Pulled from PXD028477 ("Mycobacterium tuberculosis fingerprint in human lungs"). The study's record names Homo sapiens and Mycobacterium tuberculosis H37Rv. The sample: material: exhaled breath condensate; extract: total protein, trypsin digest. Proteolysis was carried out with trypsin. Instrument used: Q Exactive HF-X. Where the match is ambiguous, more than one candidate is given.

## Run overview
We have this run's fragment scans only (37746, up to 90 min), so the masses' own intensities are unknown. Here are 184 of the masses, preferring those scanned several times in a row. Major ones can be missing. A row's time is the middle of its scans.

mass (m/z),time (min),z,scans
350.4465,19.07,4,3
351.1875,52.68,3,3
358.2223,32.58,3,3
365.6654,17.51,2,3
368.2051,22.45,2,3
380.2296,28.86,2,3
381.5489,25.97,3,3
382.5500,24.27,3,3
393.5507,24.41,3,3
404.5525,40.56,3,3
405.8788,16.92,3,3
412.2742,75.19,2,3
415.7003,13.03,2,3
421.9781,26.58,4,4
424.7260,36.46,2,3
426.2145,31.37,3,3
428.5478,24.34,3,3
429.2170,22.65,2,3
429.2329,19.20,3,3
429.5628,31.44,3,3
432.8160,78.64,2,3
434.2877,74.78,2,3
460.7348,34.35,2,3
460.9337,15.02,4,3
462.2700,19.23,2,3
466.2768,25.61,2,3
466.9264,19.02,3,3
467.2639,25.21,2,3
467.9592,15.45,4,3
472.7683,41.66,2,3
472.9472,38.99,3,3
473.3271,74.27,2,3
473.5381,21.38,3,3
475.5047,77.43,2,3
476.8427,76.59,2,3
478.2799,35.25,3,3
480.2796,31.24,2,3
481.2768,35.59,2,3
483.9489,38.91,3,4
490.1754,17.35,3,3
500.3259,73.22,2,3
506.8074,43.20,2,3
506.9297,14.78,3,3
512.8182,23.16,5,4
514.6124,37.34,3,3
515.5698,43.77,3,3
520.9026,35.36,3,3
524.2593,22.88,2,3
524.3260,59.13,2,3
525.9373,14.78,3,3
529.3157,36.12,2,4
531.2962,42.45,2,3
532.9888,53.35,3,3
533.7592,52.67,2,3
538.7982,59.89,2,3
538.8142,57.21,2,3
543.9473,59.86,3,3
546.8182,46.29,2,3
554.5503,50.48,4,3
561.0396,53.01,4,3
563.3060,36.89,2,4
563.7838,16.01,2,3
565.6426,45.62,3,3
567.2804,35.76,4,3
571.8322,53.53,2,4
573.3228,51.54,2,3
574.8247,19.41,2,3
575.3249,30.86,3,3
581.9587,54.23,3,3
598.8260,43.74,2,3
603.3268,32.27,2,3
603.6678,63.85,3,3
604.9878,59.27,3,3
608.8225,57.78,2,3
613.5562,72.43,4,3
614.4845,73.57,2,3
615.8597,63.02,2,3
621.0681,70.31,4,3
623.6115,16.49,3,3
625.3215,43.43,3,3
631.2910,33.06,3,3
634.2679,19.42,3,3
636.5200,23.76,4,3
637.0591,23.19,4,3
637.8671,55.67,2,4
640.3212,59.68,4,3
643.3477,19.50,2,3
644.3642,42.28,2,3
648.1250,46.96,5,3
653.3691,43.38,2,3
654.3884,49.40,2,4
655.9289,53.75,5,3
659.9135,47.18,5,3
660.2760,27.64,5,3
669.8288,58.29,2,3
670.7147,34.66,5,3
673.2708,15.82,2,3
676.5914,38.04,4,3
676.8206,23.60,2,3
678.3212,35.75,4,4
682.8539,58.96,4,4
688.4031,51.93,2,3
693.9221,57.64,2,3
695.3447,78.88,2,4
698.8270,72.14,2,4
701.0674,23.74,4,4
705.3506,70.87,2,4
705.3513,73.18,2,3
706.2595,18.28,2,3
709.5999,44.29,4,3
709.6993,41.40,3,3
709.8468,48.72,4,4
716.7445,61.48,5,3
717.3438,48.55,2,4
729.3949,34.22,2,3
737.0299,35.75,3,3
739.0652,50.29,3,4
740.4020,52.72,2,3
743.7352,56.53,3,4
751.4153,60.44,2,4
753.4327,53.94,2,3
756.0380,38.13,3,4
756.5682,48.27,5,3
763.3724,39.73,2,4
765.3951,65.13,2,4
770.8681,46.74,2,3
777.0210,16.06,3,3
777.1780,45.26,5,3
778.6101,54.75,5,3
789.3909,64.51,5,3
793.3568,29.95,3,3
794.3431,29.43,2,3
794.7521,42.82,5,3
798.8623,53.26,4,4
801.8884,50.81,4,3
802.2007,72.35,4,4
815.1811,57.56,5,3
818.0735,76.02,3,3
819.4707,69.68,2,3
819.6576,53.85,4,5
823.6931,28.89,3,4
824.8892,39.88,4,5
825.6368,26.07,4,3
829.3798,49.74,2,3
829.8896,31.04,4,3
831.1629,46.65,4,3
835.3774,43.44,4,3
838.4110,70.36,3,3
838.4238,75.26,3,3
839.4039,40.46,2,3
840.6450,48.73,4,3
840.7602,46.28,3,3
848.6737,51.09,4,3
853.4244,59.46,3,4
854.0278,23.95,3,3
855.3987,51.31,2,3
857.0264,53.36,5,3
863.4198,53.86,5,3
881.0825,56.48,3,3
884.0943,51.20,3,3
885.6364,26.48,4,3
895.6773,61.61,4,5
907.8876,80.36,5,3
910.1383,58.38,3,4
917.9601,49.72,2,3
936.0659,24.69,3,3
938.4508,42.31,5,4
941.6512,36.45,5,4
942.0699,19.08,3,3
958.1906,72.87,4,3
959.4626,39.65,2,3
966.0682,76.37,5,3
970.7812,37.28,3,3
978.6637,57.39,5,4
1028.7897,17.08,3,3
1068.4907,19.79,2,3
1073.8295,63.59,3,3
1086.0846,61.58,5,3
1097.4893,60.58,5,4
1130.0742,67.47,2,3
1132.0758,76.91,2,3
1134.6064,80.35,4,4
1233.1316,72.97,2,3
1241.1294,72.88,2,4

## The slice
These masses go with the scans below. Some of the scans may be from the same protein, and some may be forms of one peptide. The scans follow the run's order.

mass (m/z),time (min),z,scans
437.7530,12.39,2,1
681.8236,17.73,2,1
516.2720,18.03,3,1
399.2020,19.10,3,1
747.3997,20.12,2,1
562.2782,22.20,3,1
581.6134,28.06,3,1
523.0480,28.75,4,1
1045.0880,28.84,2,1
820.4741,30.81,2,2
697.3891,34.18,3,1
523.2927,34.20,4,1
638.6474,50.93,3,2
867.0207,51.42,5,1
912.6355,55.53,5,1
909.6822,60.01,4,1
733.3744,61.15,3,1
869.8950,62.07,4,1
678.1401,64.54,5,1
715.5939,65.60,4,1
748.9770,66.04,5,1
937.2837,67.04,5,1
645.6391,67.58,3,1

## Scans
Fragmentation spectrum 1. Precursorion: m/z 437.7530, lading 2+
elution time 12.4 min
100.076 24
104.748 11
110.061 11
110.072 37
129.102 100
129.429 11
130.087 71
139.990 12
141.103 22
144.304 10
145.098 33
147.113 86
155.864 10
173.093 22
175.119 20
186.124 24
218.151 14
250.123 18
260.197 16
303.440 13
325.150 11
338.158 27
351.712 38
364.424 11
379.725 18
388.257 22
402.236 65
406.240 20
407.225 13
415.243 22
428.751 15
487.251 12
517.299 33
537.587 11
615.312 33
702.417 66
Possible sequences:
1) ATK[Carbamidomethyl]EQLK	favoured
Peak assignments:
y(1)-H2O: 129.10
y(1)-NH3: 130.09
a(2): 145.10
y(1): 147.11
b(2): 173.09
y(2): 260.20
y(5)++: 351.71
y(3): 388.26
y(6)++: 402.24
p-H2O++: 428.75
b(4): 487.25
y(4): 517.30
b(5): 615.31
y(5): 702.42

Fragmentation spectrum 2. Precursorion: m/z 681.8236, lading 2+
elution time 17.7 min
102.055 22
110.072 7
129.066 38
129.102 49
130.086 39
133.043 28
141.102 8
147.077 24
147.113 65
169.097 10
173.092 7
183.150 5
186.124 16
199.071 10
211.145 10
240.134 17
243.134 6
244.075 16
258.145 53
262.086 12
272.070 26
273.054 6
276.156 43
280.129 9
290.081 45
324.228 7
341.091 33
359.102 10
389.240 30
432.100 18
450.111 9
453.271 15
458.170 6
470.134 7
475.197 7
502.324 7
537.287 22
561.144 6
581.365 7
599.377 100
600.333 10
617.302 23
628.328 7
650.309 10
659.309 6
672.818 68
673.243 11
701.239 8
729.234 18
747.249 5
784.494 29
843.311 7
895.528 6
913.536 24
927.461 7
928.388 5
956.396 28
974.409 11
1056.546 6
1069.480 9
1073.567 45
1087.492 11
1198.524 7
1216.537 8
Possible sequences:
1) EC[Carbamidomethyl]C[Carbamidomethyl]EK[Carbamidomethyl]PLLEK	probable
Peak assignments:
a(1): 102.06
y(1)-H2O: 129.10
y(1)-NH3: 130.09
immonium C(cam): 133.04
y(1): 147.11
int PL-CO: 183.15
int PL: 211.15
int LE: 243.13
y(2)-H2O: 258.15
a(2): 262.09
b(2)-H2O: 272.07
y(2): 276.16
b(2): 290.08
int PLL: 324.23
y(3): 389.24
b(3)-H2O: 432.10
b(3): 450.11
int PLLE: 453.27
int C[Carbamidomethyl]EK[Carbamidomethyl]: 475.20
y(4): 502.32
y(8)++: 537.29
b(4)-H2O: 561.14
y(5)-H2O: 581.37
y(5): 599.38
y(9)++: 617.30
p-H2O++: 672.82
b(5)-NH3: 747.25
y(6): 784.49
b(6)-H2O: 843.31
y(7)-H2O: 895.53
y(7): 913.54
b(7)-H2O: 956.40
b(7): 974.41
y(8)-NH3: 1056.55
b(8)-H2O: 1069.48
y(8): 1073.57
b(8): 1087.49
b(9)-H2O: 1198.52
b(9): 1216.54

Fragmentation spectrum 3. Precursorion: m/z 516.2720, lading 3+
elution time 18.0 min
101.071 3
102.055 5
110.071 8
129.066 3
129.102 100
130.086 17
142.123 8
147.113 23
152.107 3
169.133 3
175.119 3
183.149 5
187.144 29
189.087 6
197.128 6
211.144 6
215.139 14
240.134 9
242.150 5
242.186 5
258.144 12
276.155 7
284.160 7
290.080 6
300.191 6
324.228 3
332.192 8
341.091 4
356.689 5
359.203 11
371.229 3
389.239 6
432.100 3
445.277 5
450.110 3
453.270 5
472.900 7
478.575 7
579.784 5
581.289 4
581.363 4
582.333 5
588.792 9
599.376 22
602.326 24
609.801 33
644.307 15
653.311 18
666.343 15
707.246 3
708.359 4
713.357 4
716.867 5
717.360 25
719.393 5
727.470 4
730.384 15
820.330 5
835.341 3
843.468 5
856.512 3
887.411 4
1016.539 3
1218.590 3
Against scan 2, this peptide measures about 184.16 Da heavier. The peaks in common include scan 2's y(1), y(2), y(3) and y(5).
Possible sequences:
1) LKEC[Carbamidomethyl]C[Carbamidomethyl]EKPLLEK	secure
Peak assignments:
immonium E: 102.06
y(1)-H2O: 129.10
y(1)-NH3: 130.09
y(1): 147.11
b(2): 242.19
y(2)-H2O: 258.14
y(2): 276.16
y(5)++: 300.19
int PLL: 324.23
b(3): 371.23
y(3): 389.24
int EC[Carbamidomethyl]C[Carbamidomethyl]-H2O: 432.10
int EC[Carbamidomethyl]C[Carbamidomethyl]: 450.11
int PLLE: 453.27
y(11)+++: 478.58
b(9)++: 579.78
y(5)-H2O: 581.36
y(9)++: 588.79
y(5): 599.38
y(10)-H2O++: 644.31
y(10)++: 653.31
y(11)-H2O++: 708.36
y(11)++: 717.36
y(6): 727.47
b(6): 820.33
y(7): 856.51
y(8): 1016.54
Likely also present: LTIGEGQQHHLGGAK, 3+, precursor 515.94. Ions: b(2) 215.14, y(4) 332.19, y(5) 445.28, y(6) 582.33, y(7) 719.39, y(12) 1218.59

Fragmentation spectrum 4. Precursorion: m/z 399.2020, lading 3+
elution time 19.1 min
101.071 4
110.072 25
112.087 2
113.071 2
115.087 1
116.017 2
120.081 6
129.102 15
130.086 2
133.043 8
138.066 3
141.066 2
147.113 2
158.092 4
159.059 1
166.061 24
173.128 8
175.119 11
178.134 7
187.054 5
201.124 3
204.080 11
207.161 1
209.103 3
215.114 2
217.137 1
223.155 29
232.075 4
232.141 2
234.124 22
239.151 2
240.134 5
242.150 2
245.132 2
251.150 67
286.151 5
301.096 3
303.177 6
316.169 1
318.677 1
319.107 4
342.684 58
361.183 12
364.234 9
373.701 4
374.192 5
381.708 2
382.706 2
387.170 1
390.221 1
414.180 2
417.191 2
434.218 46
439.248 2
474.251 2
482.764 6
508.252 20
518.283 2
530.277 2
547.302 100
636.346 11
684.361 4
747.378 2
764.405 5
Possible sequences:
1) C[Carbamidomethyl]ASLQKFGER	uncertain
2) C[Carbamidomethyl]ASIQKFGER	uncertain
Peak assignments, taking the likeliest candidate:
immonium Q: 101.07
immonium R-NH3: 112.09
immonium F: 120.08
a(1): 133.04
y(1)-NH3: 158.09
y(1): 175.12
a(2): 204.08
b(2): 232.08
y(2)-H2O: 286.15
b(3)-H2O: 301.10
y(5)++: 318.68
b(3): 319.11
y(3): 361.18
y(6)-H2O++: 373.70
y(6)-NH3++: 374.19
y(6)++: 382.71
b(4)-H2O: 414.18
y(7)++: 439.25
y(8)-NH3++: 474.25
y(8)++: 482.76
y(4): 508.25
y(9)++: 518.28
y(5): 636.35
y(6)-NH3: 747.38
y(6): 764.41

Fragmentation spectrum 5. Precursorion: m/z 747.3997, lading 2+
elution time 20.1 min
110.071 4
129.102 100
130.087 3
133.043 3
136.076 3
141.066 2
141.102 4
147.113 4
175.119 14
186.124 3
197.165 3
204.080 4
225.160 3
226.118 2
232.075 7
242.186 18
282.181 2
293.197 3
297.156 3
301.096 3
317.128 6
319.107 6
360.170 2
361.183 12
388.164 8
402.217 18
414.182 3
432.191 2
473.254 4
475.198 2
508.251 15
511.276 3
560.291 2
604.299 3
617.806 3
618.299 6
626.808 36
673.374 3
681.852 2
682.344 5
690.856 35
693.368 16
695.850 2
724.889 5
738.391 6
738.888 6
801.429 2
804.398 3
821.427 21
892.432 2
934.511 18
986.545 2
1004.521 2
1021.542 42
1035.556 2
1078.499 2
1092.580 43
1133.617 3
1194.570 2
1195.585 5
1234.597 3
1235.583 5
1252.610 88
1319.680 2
Possible sequences:
1) LKC[Carbamidomethyl]ASLQK[Carbamidomethyl]FGER	probable
Peak assignments:
immonium C(cam): 133.04
y(1): 175.12
int C[Carbamidomethyl]A-CO: 204.08
b(2)-NH3: 225.16
int C[Carbamidomethyl]A: 232.08
b(2): 242.19
int C[Carbamidomethyl]AS-H2O: 301.10
int C[Carbamidomethyl]AS: 319.11
int KC[Carbamidomethyl]A: 360.17
y(3): 361.18
b(3): 402.22
int C[Carbamidomethyl]ASL: 432.19
b(4): 473.25
y(4): 508.25
y(8)++: 511.28
b(5): 560.29
y(10)-H2O++: 617.81
y(10)-NH3++: 618.30
y(10)++: 626.81
b(6): 673.37
y(11)-H2O++: 681.85
y(11)-NH3++: 682.34
y(11)++: 690.86
y(5): 693.37
p-H2O++: 738.39
p-NH3++: 738.89
b(7): 801.43
y(6)-NH3: 804.40
y(6): 821.43
y(7): 934.51
b(8): 986.55
y(8)-NH3: 1004.52
y(8): 1021.54
y(9): 1092.58
b(9): 1133.62
y(10)-H2O: 1234.60
y(10)-NH3: 1235.58
y(10): 1252.61
b(11): 1319.68

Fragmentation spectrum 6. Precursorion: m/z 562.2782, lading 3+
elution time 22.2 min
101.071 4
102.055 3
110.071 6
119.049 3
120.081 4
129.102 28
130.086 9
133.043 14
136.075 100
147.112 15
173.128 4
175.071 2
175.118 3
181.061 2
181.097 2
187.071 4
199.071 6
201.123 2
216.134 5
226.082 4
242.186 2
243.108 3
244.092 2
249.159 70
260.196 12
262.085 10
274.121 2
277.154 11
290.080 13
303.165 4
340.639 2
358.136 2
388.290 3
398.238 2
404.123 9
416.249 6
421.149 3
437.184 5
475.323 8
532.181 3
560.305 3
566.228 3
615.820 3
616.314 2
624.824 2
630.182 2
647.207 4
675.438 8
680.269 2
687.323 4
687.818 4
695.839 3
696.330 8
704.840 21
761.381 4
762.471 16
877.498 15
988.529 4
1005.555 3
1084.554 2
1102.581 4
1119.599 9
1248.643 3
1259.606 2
Possible sequences:
1) YIC[Carbamidomethyl]ENQDSISSKLK	secure
Peak assignments:
immonium Q: 101.07
immonium E: 102.06
y(1)-H2O: 129.10
y(1)-NH3: 130.09
immonium C(cam): 133.04
immonium Y: 136.08
y(1): 147.11
int SI-CO: 173.13
int SS: 175.07
int SI: 201.12
int SK: 216.13
int EN-H2O: 226.08
y(2)-H2O: 242.19
int NQ: 243.11
int EN: 244.09
a(2): 249.16
y(2): 260.20
int C[Carbamidomethyl]E-CO: 262.09
int IC[Carbamidomethyl]: 274.12
b(2): 277.15
int C[Carbamidomethyl]E: 290.08
int SSK: 303.17
int NQD: 358.14
y(3): 388.29
int C[Carbamidomethyl]EN: 404.12
int ISSK: 416.25
b(3): 437.18
y(4): 475.32
int C[Carbamidomethyl]ENQ: 532.18
y(10)++: 560.31
b(4): 566.23
y(11)-H2O++: 615.82
y(11)-NH3++: 616.31
y(11)++: 624.82
y(6): 675.44
b(5): 680.27
y(12)-H2O++: 695.84
y(12)-NH3++: 696.33
y(12)++: 704.84
y(13)++: 761.38
y(7): 762.47
y(8): 877.50
y(9)-NH3: 988.53
y(9): 1005.56
y(10)-NH3: 1102.58
y(10): 1119.60
y(11): 1248.64

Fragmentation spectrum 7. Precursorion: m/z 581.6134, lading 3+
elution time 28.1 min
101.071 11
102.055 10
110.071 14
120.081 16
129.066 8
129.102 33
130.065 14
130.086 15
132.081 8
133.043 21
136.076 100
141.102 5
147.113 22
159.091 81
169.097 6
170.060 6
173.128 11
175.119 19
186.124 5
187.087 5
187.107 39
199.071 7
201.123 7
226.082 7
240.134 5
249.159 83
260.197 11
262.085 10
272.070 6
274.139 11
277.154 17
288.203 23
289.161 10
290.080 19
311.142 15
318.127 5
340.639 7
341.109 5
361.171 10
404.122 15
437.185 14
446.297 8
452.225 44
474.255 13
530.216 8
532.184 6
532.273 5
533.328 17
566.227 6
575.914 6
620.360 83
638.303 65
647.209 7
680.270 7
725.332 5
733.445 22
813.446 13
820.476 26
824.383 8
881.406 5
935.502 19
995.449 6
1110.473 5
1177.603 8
Against scan 6, the neutral mass is about 58.01 Da heavier. The peaks in common include that scan's b(2), b(3), b(4), b(5), y(1) and y(2). Moved by the same mass: that scan's y(3) to 446.30, y(4) to 533.33, y(6) to 733.45, y(7) to 820.48, y(8) to 935.50.
Possible sequences:
1) YIC[Carbamidomethyl]ENQDSISSK[Carboxymethyl]LK	favoured
Peak assignments:
immonium Q: 101.07
immonium E: 102.06
y(1)-H2O: 129.10
y(1)-NH3: 130.09
immonium C(cam): 133.04
immonium Y: 136.08
y(1): 147.11
int SI-CO: 173.13
int SI: 201.12
a(2): 249.16
y(2): 260.20
int C[Carbamidomethyl]E-CO: 262.09
int C[Carbamidomethyl]E-H2O: 272.07
int SK[Carboxymethyl]: 274.14
b(2): 277.15
int C[Carbamidomethyl]E: 290.08
int SSK[Carboxymethyl]: 361.17
int C[Carbamidomethyl]EN: 404.12
b(3): 437.19
y(3): 446.30
int ISSK[Carboxymethyl]: 474.26
int C[Carbamidomethyl]ENQ: 532.18
y(4): 533.33
b(4): 566.23
y(5): 620.36
b(5): 680.27
y(12)-NH3++: 725.33
y(6): 733.45
y(7): 820.48
y(8): 935.50
y(10): 1177.60

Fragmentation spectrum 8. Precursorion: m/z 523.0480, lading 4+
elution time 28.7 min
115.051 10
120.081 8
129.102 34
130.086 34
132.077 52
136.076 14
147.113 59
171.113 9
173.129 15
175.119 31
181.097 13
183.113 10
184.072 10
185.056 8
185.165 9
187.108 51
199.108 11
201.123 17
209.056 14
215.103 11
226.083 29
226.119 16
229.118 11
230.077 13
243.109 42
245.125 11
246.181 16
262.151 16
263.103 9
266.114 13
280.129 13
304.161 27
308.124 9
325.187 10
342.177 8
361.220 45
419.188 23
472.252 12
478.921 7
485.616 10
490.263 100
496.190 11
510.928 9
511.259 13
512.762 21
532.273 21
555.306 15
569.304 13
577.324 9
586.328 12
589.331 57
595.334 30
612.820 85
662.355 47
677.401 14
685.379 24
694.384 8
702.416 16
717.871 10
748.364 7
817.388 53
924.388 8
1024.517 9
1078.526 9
Possible sequences:
1) YTKK[Carbamidomethyl]VPQVSTPTLVEVSR	outside chance
2) YTK[Carbamidomethyl]KVPQVSTPTLVEVSR	outside chance
3) [Carbamidomethyl]-YTKKVPQVSTPTLVEVSR	outside chance
Peak assignments, taking the likeliest candidate:
immonium Y: 136.08
y(1): 175.12
y(2)-NH3: 245.13
y(2): 262.15
int VPQ: 325.19
y(3): 361.22
y(4)-H2O: 472.25
y(4): 490.26
b(10)-H2O++: 586.33
y(5): 589.33
b(10)++: 595.33
b(5): 677.40
b(12)++: 694.38
y(6): 702.42

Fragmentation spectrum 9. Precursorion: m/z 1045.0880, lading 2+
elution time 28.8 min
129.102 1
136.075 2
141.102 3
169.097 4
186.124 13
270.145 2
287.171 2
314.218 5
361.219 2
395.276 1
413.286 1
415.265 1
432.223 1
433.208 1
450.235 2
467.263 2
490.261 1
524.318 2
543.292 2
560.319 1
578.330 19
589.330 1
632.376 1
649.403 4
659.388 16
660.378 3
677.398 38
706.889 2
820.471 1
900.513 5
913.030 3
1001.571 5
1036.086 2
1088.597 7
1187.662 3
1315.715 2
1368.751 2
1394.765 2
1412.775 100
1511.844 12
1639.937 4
Possible sequences:
1) YTK[Carbamidomethyl]KVPQVSTPTLVEVSR	probable
Peak assignments:
immonium Y: 136.08
int TK[Carbamidomethyl]: 287.17
int K[Carbamidomethyl]K: 314.22
y(3): 361.22
int K[Carbamidomethyl]KV: 413.29
int TK[Carbamidomethyl]K: 415.27
b(3)-H2O: 432.22
b(3)-NH3: 433.21
b(3): 450.24
y(4): 490.26
b(4)-H2O: 560.32
b(4): 578.33
y(5): 589.33
a(5): 649.40
b(5)-H2O: 659.39
b(5): 677.40
y(13)++: 706.89
y(15)++: 820.47
y(8): 900.51
y(16)++: 913.03
b(8): 1001.57
p-H2O++: 1036.09
y(11): 1187.66
y(12): 1315.72
y(13)-H2O: 1394.77
y(13): 1412.78
y(14): 1511.84
y(15): 1639.94

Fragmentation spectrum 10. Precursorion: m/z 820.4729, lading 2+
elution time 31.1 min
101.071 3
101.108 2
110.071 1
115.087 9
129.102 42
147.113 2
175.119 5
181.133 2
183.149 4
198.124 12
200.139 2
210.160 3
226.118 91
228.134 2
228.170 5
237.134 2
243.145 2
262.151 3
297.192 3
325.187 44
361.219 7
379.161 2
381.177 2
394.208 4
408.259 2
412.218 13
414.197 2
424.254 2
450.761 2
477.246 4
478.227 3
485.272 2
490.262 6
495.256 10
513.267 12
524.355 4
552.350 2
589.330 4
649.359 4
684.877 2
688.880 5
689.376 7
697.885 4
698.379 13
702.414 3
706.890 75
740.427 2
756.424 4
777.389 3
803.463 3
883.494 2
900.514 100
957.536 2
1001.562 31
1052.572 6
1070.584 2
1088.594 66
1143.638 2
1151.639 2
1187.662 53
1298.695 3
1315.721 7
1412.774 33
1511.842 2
Against scan 9, this peptide measures about 449.23 Da lighter. Shared peaks include that scan's y(4), y(5), y(8), y(11), y(12), y(13), y(13)++ and y(14). Moved by the same mass: that scan's b(5) to 228.17 (b(2) here), b(8) to 552.35 (b(5) here).
Possible sequences:
1) KVPQVSTPTLVEVSR	secure
Peak assignments:
immonium Q: 101.07
a(1): 101.11
y(1): 175.12
int PQ-CO: 198.12
int QV-CO: 200.14
b(2)-H2O: 210.16
int PQ: 226.12
int QV: 228.13
b(2): 228.17
y(2): 262.15
int VPQ: 325.19
y(3): 361.22
int PQVS: 412.22
int VPQV: 424.25
y(8)++: 450.76
y(4): 490.26
int PQVST: 513.27
a(5): 524.36
b(5): 552.35
y(5): 589.33
y(12)-H2O++: 649.36
y(13)-H2O++: 697.89
y(13)-NH3++: 698.38
y(6): 702.41
y(13)++: 706.89
b(7): 740.43
y(14)++: 756.42
y(7): 803.46
y(8)-NH3: 883.49
y(8): 900.51
y(9): 1001.56
y(10)-H2O: 1070.58
y(10): 1088.59
y(11): 1187.66
y(12)-NH3: 1298.70
y(12): 1315.72
y(13): 1412.77
y(14): 1511.84

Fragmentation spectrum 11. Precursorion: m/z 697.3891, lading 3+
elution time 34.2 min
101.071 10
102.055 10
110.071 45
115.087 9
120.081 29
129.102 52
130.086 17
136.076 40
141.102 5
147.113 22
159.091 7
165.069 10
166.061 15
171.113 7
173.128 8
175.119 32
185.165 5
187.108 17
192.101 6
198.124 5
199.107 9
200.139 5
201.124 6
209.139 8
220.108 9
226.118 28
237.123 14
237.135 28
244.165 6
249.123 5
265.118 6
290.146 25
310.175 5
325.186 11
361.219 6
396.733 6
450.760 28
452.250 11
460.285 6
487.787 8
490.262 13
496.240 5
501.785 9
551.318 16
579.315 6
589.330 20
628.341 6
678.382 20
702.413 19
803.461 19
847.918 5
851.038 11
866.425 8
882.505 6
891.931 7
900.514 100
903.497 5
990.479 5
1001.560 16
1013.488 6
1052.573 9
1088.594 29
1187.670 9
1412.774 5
Possible sequences:
1) YTK[Carboxymethyl]KVPQVSTPTLVEVSR	outside chance
2) YTKK[Carboxymethyl]VPQVSTPTLVEVSR	outside chance
Peak assignments, taking the likeliest candidate:
immonium Q: 101.07
immonium E: 102.06
immonium Y: 136.08
int TP-CO: 171.11
y(1): 175.12
int VS: 187.11
int PQ-CO: 198.12
int TP: 199.11
int PQ: 226.12
a(2): 237.12
b(2): 265.12
int VPQ: 325.19
y(3): 361.22
y(8)++: 450.76
b(7)++: 452.25
y(4): 490.26
b(8)++: 501.79
a(4): 551.32
b(4): 579.32
y(5): 589.33
b(5): 678.38
y(6): 702.41
y(7): 803.46
y(8)-H2O: 882.51
y(8): 900.51
b(7): 903.50
y(9): 1001.56
y(10): 1088.59
y(11): 1187.67
y(13): 1412.77

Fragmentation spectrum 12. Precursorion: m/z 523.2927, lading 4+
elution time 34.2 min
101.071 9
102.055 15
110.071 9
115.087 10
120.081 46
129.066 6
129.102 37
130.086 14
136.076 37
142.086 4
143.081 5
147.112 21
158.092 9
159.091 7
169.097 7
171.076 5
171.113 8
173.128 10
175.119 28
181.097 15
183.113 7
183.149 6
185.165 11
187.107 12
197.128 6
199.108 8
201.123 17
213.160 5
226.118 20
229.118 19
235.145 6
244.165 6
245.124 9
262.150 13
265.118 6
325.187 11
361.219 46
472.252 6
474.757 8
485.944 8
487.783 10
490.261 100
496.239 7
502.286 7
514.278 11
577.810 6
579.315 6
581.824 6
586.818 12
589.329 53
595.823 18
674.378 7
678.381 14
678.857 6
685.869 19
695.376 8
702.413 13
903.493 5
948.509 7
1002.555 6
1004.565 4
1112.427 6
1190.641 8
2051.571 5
Possible sequences:
1) YTKK[Carboxymethyl]VPQVSTPTLVEVSR	outside chance
2) YTK[Carboxymethyl]KVPQVSTPTLVEVSR	outside chance
Peak assignments, taking the likeliest candidate:
immonium Q: 101.07
immonium E: 102.06
immonium Y: 136.08
y(1)-NH3: 158.09
int VS-H2O: 169.10
int TP-CO: 171.11
y(1): 175.12
int TP-H2O: 181.10
int LV-CO: 185.17
int VS: 187.11
int VP: 197.13
int TP: 199.11
int VE-CO: 201.12
int LV: 213.16
int PQ: 226.12
int VE: 229.12
y(2)-NH3: 245.12
y(2): 262.15
b(2): 265.12
int VPQ: 325.19
y(3): 361.22
y(4)-H2O: 472.25
y(4): 490.26
b(4): 579.32
b(10)-H2O++: 586.82
y(5): 589.33
b(10)++: 595.82
b(5): 678.38
b(12)-H2O++: 685.87
y(6): 702.41
b(7): 903.49
b(8): 1002.56
b(10): 1190.64

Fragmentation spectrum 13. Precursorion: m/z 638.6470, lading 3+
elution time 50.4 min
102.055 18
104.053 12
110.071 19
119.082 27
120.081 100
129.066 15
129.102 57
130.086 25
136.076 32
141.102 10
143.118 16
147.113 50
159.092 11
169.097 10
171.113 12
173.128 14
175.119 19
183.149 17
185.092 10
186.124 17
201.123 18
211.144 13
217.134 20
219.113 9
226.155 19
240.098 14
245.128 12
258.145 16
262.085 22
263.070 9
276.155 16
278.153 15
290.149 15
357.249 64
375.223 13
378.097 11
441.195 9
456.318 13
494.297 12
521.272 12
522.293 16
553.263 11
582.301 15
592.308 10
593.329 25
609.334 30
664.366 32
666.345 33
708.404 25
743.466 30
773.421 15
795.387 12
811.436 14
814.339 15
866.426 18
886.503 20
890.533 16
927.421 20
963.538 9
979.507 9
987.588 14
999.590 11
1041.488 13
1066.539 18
Possible sequences:
1) EQLK[Carbamidomethyl]AVM[Oxidation]DDFAAFVEK	favoured
Peak assignments:
a(1): 102.06
immonium M: 104.05
immonium F: 120.08
y(1)-H2O: 129.10
y(1)-NH3: 130.09
y(1): 147.11
b(2)-H2O: 240.10
y(2)-H2O: 258.15
y(2): 276.16
int FAA: 290.15
y(3): 375.22
int M[Oxidation]DD: 378.10
y(4): 522.29
y(5): 593.33
b(5)-H2O: 609.33
y(6): 664.37
b(6)-H2O: 708.40
y(7): 811.44
y(9): 1041.49

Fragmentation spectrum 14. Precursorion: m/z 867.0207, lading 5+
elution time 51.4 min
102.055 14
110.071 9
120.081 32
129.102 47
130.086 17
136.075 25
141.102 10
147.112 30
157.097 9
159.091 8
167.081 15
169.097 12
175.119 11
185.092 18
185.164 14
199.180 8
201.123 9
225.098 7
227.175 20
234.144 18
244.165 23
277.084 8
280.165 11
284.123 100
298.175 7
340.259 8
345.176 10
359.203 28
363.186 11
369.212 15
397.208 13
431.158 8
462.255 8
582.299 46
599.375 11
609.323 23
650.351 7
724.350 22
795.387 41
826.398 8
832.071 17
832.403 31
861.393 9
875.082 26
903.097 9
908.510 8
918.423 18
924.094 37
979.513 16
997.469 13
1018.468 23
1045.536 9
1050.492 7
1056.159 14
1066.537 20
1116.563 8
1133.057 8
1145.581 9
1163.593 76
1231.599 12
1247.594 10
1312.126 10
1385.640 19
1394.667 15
Possible sequences:
1) LKECCEKPLLEKSHCIAEVENDEMPADLPSLAADFVESK	probable
Peak assignments:
immonium E: 102.06
immonium H: 110.07
immonium F: 120.08
y(1)-H2O: 129.10
y(1)-NH3: 130.09
y(1): 147.11
y(2): 234.14
int LPS-H2O: 280.17
int PAD: 284.12
int LPS: 298.18
y(3)-H2O: 345.18
y(3): 363.19
int PSLA: 369.21
int PADL: 397.21
y(4): 462.26
y(11)++: 582.30
y(5): 609.32
y(6): 724.35
y(7): 795.39
y(9): 979.51
y(10): 1066.54
b(20)-H2O++: 1133.06
y(11)-H2O: 1145.58
y(11): 1163.59
b(22)-H2O++: 1247.59

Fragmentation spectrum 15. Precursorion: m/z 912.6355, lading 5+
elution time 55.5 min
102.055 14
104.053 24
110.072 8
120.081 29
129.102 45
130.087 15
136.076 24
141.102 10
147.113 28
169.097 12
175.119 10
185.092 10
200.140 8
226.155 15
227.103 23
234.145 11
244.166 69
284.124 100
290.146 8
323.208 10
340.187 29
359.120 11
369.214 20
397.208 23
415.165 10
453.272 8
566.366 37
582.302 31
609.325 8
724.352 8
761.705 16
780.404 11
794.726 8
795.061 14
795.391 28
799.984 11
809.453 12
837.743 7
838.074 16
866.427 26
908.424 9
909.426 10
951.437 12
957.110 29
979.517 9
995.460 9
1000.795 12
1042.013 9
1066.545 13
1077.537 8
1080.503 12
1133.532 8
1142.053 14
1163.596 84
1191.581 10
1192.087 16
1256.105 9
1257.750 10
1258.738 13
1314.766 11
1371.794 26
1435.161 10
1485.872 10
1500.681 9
Possible sequences:
1) LK[Carbamidomethyl]EC[Carbamidomethyl]C[Carbamidomethyl]EKPLLEKSHC[Carbamidomethyl]IAEVENDEMPADLPSLAADFVESK	outside chance
2) LKEC[Carbamidomethyl]C[Carbamidomethyl]EK[Carbamidomethyl]PLLEKSHC[Carbamidomethyl]IAEVENDEMPADLPSLAADFVESK	outside chance
3) LKEC[Carbamidomethyl]C[Carbamidomethyl]EKPLLEK[Carbamidomethyl]SHC[Carbamidomethyl]IAEVENDEMPADLPSLAADFVESK	outside chance
Peak assignments, taking the likeliest candidate:
immonium E: 102.06
immonium M: 104.05
immonium H: 110.07
immonium F: 120.08
y(1)-H2O: 129.10
y(1)-NH3: 130.09
b(2)-H2O++: 141.10
y(1): 147.11
int PA: 169.10
int PS: 185.09
int KP: 226.16
y(2): 234.15
int PAD: 284.12
int END: 359.12
int PSLA: 369.21
int PADL: 397.21
int MPAD: 415.17
int PLLE: 453.27
y(11)++: 582.30
y(5): 609.33
y(6): 724.35
b(18)+++: 761.71
y(15)++: 780.40
b(19)+++: 794.73
b(19)+++ isotope: 795.06
y(7): 795.39
b(20)+++: 837.74
b(20)+++ isotope: 838.07
y(8): 866.43
b(23)+++: 957.11
y(9): 979.52
b(24)+++: 1000.80
b(16)++: 1042.01
y(10): 1066.55
b(17)++: 1077.54
y(20)-H2O++: 1080.50
b(18)-NH3++: 1133.53
b(18)++: 1142.05
y(11): 1163.60
b(19)++: 1191.58
b(19)++ isotope: 1192.09
b(20)++: 1256.11
b(23)++: 1435.16
b(24)++: 1500.68

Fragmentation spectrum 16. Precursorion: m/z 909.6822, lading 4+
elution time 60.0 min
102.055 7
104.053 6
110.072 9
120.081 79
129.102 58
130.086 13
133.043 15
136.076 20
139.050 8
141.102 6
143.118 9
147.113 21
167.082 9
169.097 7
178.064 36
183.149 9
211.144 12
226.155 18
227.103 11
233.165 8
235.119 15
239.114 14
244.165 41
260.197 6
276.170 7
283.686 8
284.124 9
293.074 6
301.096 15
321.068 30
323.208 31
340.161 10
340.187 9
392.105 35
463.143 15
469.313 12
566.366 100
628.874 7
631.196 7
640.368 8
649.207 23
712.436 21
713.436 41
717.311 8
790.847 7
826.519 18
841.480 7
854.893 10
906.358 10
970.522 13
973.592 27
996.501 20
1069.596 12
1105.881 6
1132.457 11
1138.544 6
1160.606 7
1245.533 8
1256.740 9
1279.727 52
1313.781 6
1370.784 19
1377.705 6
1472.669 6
Possible sequences:
1) C[Carbamidomethyl]C[Carbamidomethyl]AAADPHEC[Carbamidomethyl]YAK[Carbamidomethyl]VFDEFKPLVEEPQNLIK	outside chance
2) C[Carbamidomethyl]C[Carbamidomethyl]AAADPHEC[Carbamidomethyl]YAKVFDEFK[Carbamidomethyl]PLVEEPQNLIK	outside chance
3) C[Carbamidomethyl]C[Carbamidomethyl]AAADPH[Carbamidomethyl]EC[Carbamidomethyl]YAKVFDEFKPLVEEPQNLIK	outside chance
Peak assignments, taking the likeliest candidate:
immonium E: 102.06
immonium H: 110.07
immonium F: 120.08
y(1)-H2O: 129.10
y(1)-NH3: 130.09
a(1): 133.04
immonium Y: 136.08
y(1): 147.11
int PL-CO: 183.15
int PL: 211.14
int KP: 226.16
int EP: 227.10
int PH: 235.12
y(4)++: 244.17
y(2): 260.20
int FK: 276.17
int ADP: 284.12
a(2): 293.07
b(2): 321.07
int PQN: 340.16
b(3): 392.11
b(4): 463.14
y(4)-H2O: 469.31
b(6)-H2O: 631.20
y(11)++: 640.37
b(6): 649.21
y(6): 712.44
y(7): 841.48
y(8): 970.52
y(24)+++: 996.50
y(9): 1069.60
y(28)+++: 1105.88
y(11): 1279.73

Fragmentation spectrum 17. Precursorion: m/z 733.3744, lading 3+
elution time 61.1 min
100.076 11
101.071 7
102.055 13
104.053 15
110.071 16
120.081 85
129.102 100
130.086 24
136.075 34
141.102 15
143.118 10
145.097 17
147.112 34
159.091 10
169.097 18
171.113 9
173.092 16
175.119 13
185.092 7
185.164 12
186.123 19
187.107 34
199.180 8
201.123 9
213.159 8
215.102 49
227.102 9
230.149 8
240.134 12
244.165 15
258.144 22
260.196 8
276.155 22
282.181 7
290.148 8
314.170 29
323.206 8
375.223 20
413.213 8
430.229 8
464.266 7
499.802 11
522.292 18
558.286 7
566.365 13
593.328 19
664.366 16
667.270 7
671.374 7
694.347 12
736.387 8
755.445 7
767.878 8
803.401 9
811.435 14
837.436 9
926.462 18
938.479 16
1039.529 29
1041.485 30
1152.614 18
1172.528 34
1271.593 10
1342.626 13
Possible sequences:
1) ATKEQLK[Carbamidomethyl]AVMDDFAAFVEK	probable
Peak assignments:
immonium Q: 101.07
immonium E: 102.06
immonium M: 104.05
immonium F: 120.08
y(1)-H2O: 129.10
y(1)-NH3: 130.09
int AV-CO: 143.12
a(2): 145.10
y(1): 147.11
int AV: 171.11
b(2): 173.09
int TK: 230.15
y(2)-H2O: 258.14
y(2): 276.16
int FAA: 290.15
y(3): 375.22
b(4): 430.23
b(8)++: 464.27
y(4): 522.29
b(5): 558.29
y(5): 593.33
y(6): 664.37
b(6): 671.37
b(12)++: 694.35
b(13)++: 767.88
b(14)++: 803.40
y(7): 811.44
y(8): 926.46
y(9): 1041.49
y(10): 1172.53
y(11): 1271.59
y(12): 1342.63

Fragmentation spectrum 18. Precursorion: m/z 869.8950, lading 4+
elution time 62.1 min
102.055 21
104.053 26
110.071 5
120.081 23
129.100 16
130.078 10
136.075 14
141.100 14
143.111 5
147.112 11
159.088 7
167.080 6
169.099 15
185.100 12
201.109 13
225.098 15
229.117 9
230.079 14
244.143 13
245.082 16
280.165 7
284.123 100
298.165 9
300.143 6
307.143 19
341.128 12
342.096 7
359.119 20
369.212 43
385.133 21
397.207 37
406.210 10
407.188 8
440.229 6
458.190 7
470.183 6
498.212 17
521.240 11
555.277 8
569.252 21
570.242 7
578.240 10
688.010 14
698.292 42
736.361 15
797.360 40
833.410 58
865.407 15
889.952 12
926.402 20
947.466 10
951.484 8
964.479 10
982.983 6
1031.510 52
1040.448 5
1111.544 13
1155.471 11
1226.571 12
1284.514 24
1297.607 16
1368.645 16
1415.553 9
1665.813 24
Possible sequences:
1) SHC[Carbamidomethyl]IAEVENDEMPADLPSLAADFVESKDVC[Carbamidomethyl]K	secure
Peak assignments:
immonium E: 102.06
immonium M: 104.05
immonium H: 110.07
immonium F: 120.08
y(1): 147.11
int PA: 169.10
b(2): 225.10
int EV: 229.12
int ND: 230.08
int PAD: 284.12
y(2): 307.14
int END: 359.12
int PSLA: 369.21
int PADL: 397.21
y(3): 406.21
int VEND: 458.19
b(4): 498.21
y(4): 521.24
int PSLAAD: 555.28
b(5): 569.25
b(10)++: 578.24
y(19)+++: 688.01
b(6): 698.29
y(6): 736.36
b(7): 797.36
y(15)++: 833.41
y(7): 865.41
y(16)++: 889.95
b(8): 926.40
y(17)++: 947.47
y(8): 964.48
y(18)++: 982.98
y(19)++: 1031.51
b(9): 1040.45
y(9): 1111.54
b(10): 1155.47
y(10): 1226.57
b(11): 1284.51
y(11): 1297.61
y(12): 1368.65
b(12): 1415.55
y(15): 1665.81

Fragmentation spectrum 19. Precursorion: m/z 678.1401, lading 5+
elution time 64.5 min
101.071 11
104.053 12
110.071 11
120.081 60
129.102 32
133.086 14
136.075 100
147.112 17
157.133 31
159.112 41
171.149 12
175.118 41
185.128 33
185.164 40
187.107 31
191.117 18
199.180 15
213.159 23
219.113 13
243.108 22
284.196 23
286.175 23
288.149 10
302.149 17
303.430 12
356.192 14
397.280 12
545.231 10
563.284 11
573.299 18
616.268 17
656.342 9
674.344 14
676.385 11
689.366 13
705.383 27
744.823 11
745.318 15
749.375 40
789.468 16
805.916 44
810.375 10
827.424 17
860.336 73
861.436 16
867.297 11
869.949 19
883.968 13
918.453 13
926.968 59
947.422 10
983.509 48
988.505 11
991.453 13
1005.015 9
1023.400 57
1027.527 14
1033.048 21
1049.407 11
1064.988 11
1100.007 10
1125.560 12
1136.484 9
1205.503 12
Possible sequences:
1) RMPC[Carbamidomethyl]AEDYLSVVLNQLC[Carbamidomethyl]VLHEK[Carbamidomethyl]TPVSDR	favoured
2) RMPC[Carbamidomethyl]AEDYLSVVLNQLC[Carbamidomethyl]VLHE[Carbamidomethyl]KTPVSDR	outside chance
Peak assignments, taking the likeliest candidate:
immonium Q: 101.07
immonium M: 104.05
immonium H: 110.07
immonium Y: 136.08
int SV-CO: 159.11
y(1): 175.12
int VL-CO: 185.16
int SV: 187.11
int VL: 213.16
int NQ: 243.11
int SVV: 286.18
b(2): 288.15
int LNQ: 356.19
b(4): 545.23
y(9)++: 563.28
y(5): 573.30
b(5): 616.27
y(6)-H2O: 656.34
y(6): 674.34
b(6): 745.32
y(12)++: 749.38
y(13)++: 805.92
b(7): 860.34
y(14)-NH3++: 861.44
y(14)++: 869.95
y(15)-NH3++: 918.45
y(15)++: 926.97
y(16)++: 983.51
y(8): 988.51
b(8): 1023.40
y(17)++: 1033.05
y(9): 1125.56
b(9): 1136.48
b(10)-H2O: 1205.50

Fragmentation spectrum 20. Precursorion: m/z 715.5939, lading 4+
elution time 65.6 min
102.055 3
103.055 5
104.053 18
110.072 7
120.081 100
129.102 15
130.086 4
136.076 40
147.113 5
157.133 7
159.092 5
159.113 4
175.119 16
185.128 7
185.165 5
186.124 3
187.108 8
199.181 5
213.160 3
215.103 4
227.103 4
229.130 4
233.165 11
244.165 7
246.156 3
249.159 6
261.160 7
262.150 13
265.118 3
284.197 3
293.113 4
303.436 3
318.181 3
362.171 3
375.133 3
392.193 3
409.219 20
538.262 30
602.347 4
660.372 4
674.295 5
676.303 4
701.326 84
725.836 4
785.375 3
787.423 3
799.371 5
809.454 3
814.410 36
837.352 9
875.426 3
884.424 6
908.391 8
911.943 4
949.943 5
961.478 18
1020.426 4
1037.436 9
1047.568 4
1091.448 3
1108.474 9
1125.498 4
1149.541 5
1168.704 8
Possible sequences:
1) DVC[Carbamidomethyl]K[Carbamidomethyl]NYAEAKDVFLGMFLYEYAR	favoured
Peak assignments:
immonium E: 102.06
immonium M: 104.05
immonium F: 120.08
immonium Y: 136.08
y(1): 175.12
a(2): 187.11
b(2): 215.10
y(2)-NH3: 229.13
int FL-CO: 233.17
y(2): 246.16
int FL: 261.16
int YE-CO: 265.12
int YE: 293.11
int FLG: 318.18
int DVF: 362.17
b(3): 375.13
y(3)-NH3: 392.19
y(3): 409.22
y(4): 538.26
b(5): 674.30
b(11)++: 676.30
y(5): 701.33
b(12)++: 725.84
b(13)++: 799.37
y(6): 814.41
b(6): 837.35
b(15)++: 884.42
b(7): 908.39
b(16)++: 949.94
y(7): 961.48
b(8): 1037.44
b(9)-NH3: 1091.45
b(9): 1108.47
y(9): 1149.54

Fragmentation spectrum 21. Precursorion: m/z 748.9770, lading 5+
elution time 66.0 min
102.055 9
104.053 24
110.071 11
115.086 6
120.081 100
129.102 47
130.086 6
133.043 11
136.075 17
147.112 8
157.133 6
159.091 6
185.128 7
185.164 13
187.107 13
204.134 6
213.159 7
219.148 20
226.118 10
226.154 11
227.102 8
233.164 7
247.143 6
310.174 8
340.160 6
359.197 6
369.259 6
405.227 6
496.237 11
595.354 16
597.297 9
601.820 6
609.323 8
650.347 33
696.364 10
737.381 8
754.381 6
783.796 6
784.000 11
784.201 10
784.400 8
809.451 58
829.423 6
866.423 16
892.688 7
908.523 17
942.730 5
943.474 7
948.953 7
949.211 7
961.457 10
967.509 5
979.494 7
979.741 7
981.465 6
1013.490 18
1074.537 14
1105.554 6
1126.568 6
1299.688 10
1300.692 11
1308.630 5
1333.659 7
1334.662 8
Possible sequences:
1) VFDEFKPLVEEPQNLIK[Carbamidomethyl]QNC[Carbamidomethyl]ELFEQLGEYK	outside chance
Peak assignments:
immonium E: 102.06
immonium F: 120.08
y(1)-H2O: 129.10
y(1)-NH3: 130.09
immonium C(cam): 133.04
immonium Y: 136.08
y(1): 147.11
a(2): 219.15
b(2): 247.14
y(2): 310.17
int PQN: 340.16
y(4): 496.24
y(5): 609.32
y(6): 737.38
b(20)+++: 829.42
y(7): 866.42
y(8): 1013.49
y(9): 1126.57
b(11): 1333.66
b(11) isotope: 1334.66

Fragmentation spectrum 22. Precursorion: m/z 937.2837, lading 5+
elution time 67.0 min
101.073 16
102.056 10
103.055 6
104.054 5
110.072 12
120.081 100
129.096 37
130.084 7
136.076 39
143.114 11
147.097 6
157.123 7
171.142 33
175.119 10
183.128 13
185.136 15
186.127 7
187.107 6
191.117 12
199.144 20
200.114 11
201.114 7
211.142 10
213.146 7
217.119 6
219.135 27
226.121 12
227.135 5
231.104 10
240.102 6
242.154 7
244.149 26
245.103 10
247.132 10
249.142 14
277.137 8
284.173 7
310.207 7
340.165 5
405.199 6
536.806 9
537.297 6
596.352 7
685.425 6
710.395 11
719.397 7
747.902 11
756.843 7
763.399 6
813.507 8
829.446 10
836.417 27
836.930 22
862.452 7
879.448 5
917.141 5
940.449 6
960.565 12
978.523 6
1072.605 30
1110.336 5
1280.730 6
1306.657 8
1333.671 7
Possible sequences:
1) VFDEFKPLVEEPQNLIKQNC[Carbamidomethyl]ELFEQLGEYK[Carbamidomethyl]FQNALLVR	outside chance
2) VFDEFKPLVEEPQNLIK[Carbamidomethyl]QNC[Carbamidomethyl]ELFEQLGEYKFQNALLVR	outside chance
Peak assignments, taking the likeliest candidate:
immonium Q: 101.07
immonium E: 102.06
immonium F: 120.08
immonium Y: 136.08
y(1): 175.12
int PQN: 340.17
y(6): 685.43
y(11)-H2O++: 710.40
y(11)++: 719.40
y(12)++: 747.90
y(7): 813.51
b(14)++: 836.93
y(8): 960.57
b(11): 1333.67

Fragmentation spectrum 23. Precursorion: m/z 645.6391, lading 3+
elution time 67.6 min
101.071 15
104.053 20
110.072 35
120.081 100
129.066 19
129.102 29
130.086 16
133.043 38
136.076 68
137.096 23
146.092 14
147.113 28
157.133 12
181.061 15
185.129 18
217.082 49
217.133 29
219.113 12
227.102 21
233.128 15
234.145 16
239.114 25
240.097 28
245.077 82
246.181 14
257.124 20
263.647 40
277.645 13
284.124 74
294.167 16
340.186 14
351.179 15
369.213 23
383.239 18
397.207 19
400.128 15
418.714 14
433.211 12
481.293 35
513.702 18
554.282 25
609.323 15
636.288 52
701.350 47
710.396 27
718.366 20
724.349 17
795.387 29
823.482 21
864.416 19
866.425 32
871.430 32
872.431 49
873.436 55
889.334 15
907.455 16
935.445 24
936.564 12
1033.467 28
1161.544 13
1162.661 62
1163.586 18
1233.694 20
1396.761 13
Relative to scan 14, the neutral mass is about 2396.17 Da lighter. The peaks in common include scan 14's y(1), y(2), y(5), y(6), y(7) and y(11).
Possible sequences:
1) DEMPADLPSLAADFVESK	probable
Peak assignments:
immonium M: 104.05
immonium F: 120.08
y(1)-H2O: 129.10
y(1)-NH3: 130.09
y(1): 147.11
a(2): 217.08
y(2): 234.15
b(2): 245.08
int PAD: 284.12
int PSLA: 369.21
int PADL: 397.21
int ADFV: 433.21
y(5): 609.32
y(6): 724.35
y(7): 795.39
y(8): 866.43
y(11): 1163.59

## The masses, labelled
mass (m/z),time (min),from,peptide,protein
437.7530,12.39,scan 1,ATK[Carbamidomethyl]EQLK (uncertain),"ALB, if the peptide is right"
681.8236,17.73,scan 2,EC[Carbamidomethyl]C[Carbamidomethyl]EK[Carbamidomethyl]PLLEK,ALB
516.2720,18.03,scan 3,LKEC[Carbamidomethyl]C[Carbamidomethyl]EKPLLEK,ALB
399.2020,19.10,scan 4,C[Carbamidomethyl]ASLQKFGER (I or L uncertain),ALB
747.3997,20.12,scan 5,LKC[Carbamidomethyl]ASLQK[Carbamidomethyl]FGER,ALB
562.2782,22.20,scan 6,YIC[Carbamidomethyl]ENQDSISSKLK,ALB
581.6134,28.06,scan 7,YIC[Carbamidomethyl]ENQDSISSK[Carboxymethyl]LK (uncertain),"ALB, if the peptide is right"
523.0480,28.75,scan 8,YTKK[Carbamidomethyl]VPQVSTPTLVEVSR (only a guess),"ALB, if the peptide is right"
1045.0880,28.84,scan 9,YTK[Carbamidomethyl]KVPQVSTPTLVEVSR,ALB
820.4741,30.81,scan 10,KVPQVSTPTLVEVSR,ALB
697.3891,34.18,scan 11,YTK[Carboxymethyl]KVPQVSTPTLVEVSR (only a guess),"ALB, if the peptide is right"
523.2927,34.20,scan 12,YTKK[Carboxymethyl]VPQVSTPTLVEVSR (only a guess),"ALB, if the peptide is right"
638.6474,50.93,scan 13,EQLK[Carbamidomethyl]AVM[Oxidation]DDFAAFVEK (uncertain),"ALB, if the peptide is right"
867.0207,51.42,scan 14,LKECCEKPLLEKSHCIAEVENDEMPADLPSLAADFVESK,ALB
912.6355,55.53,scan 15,LK[Carbamidomethyl]EC[Carbamidomethyl]C[Carbamidomethyl]EKPLLEKSHC[Carbamidomethyl]IAEVENDEMPADLPSLAADFVESK (only a guess),"ALB, if the peptide is right"
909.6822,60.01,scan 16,C[Carbamidomethyl]C[Carbamidomethyl]AAADPHEC[Carbamidomethyl]YAK[Carbamidomethyl]VFDEFKPLVEEPQNLIK (only a guess),"ALB, if the peptide is right"
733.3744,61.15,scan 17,ATKEQLK[Carbamidomethyl]AVMDDFAAFVEK,ALB
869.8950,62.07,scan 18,SHC[Carbamidomethyl]IAEVENDEMPADLPSLAADFVESKDVC[Carbamidomethyl]K,ALB
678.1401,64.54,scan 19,RMPC[Carbamidomethyl]AEDYLSVVLNQLC[Carbamidomethyl]VLHEK[Carbamidomethyl]TPVSDR (uncertain),"ALB, if the peptide is right"
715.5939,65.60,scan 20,DVC[Carbamidomethyl]K[Carbamidomethyl]NYAEAKDVFLGMFLYEYAR (uncertain),"ALB, if the peptide is right"
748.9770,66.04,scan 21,VFDEFKPLVEEPQNLIK[Carbamidomethyl]QNC[Carbamidomethyl]ELFEQLGEYK (only a guess),"ALB, if the peptide is right"
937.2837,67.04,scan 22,VFDEFKPLVEEPQNLIKQNC[Carbamidomethyl]ELFEQLGEYK[Carbamidomethyl]FQNALLVR (only a guess),"ALB, if the peptide is right"
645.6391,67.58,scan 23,DEMPADLPSLAADFVESK,ALB

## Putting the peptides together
- Scans 2, 3, 4, 5, 6, 9, 10, 14, 17, 18 and 23: 11 peptides of Albumin (ALB, P02768). These scans cover residues 222-233, 287-341, 435-452 and 563-581 of its 609 residues. Scans 1, 7, 8, 11, 12, 13, 15, 16, 19, 20, 21 and 22 may belong here too.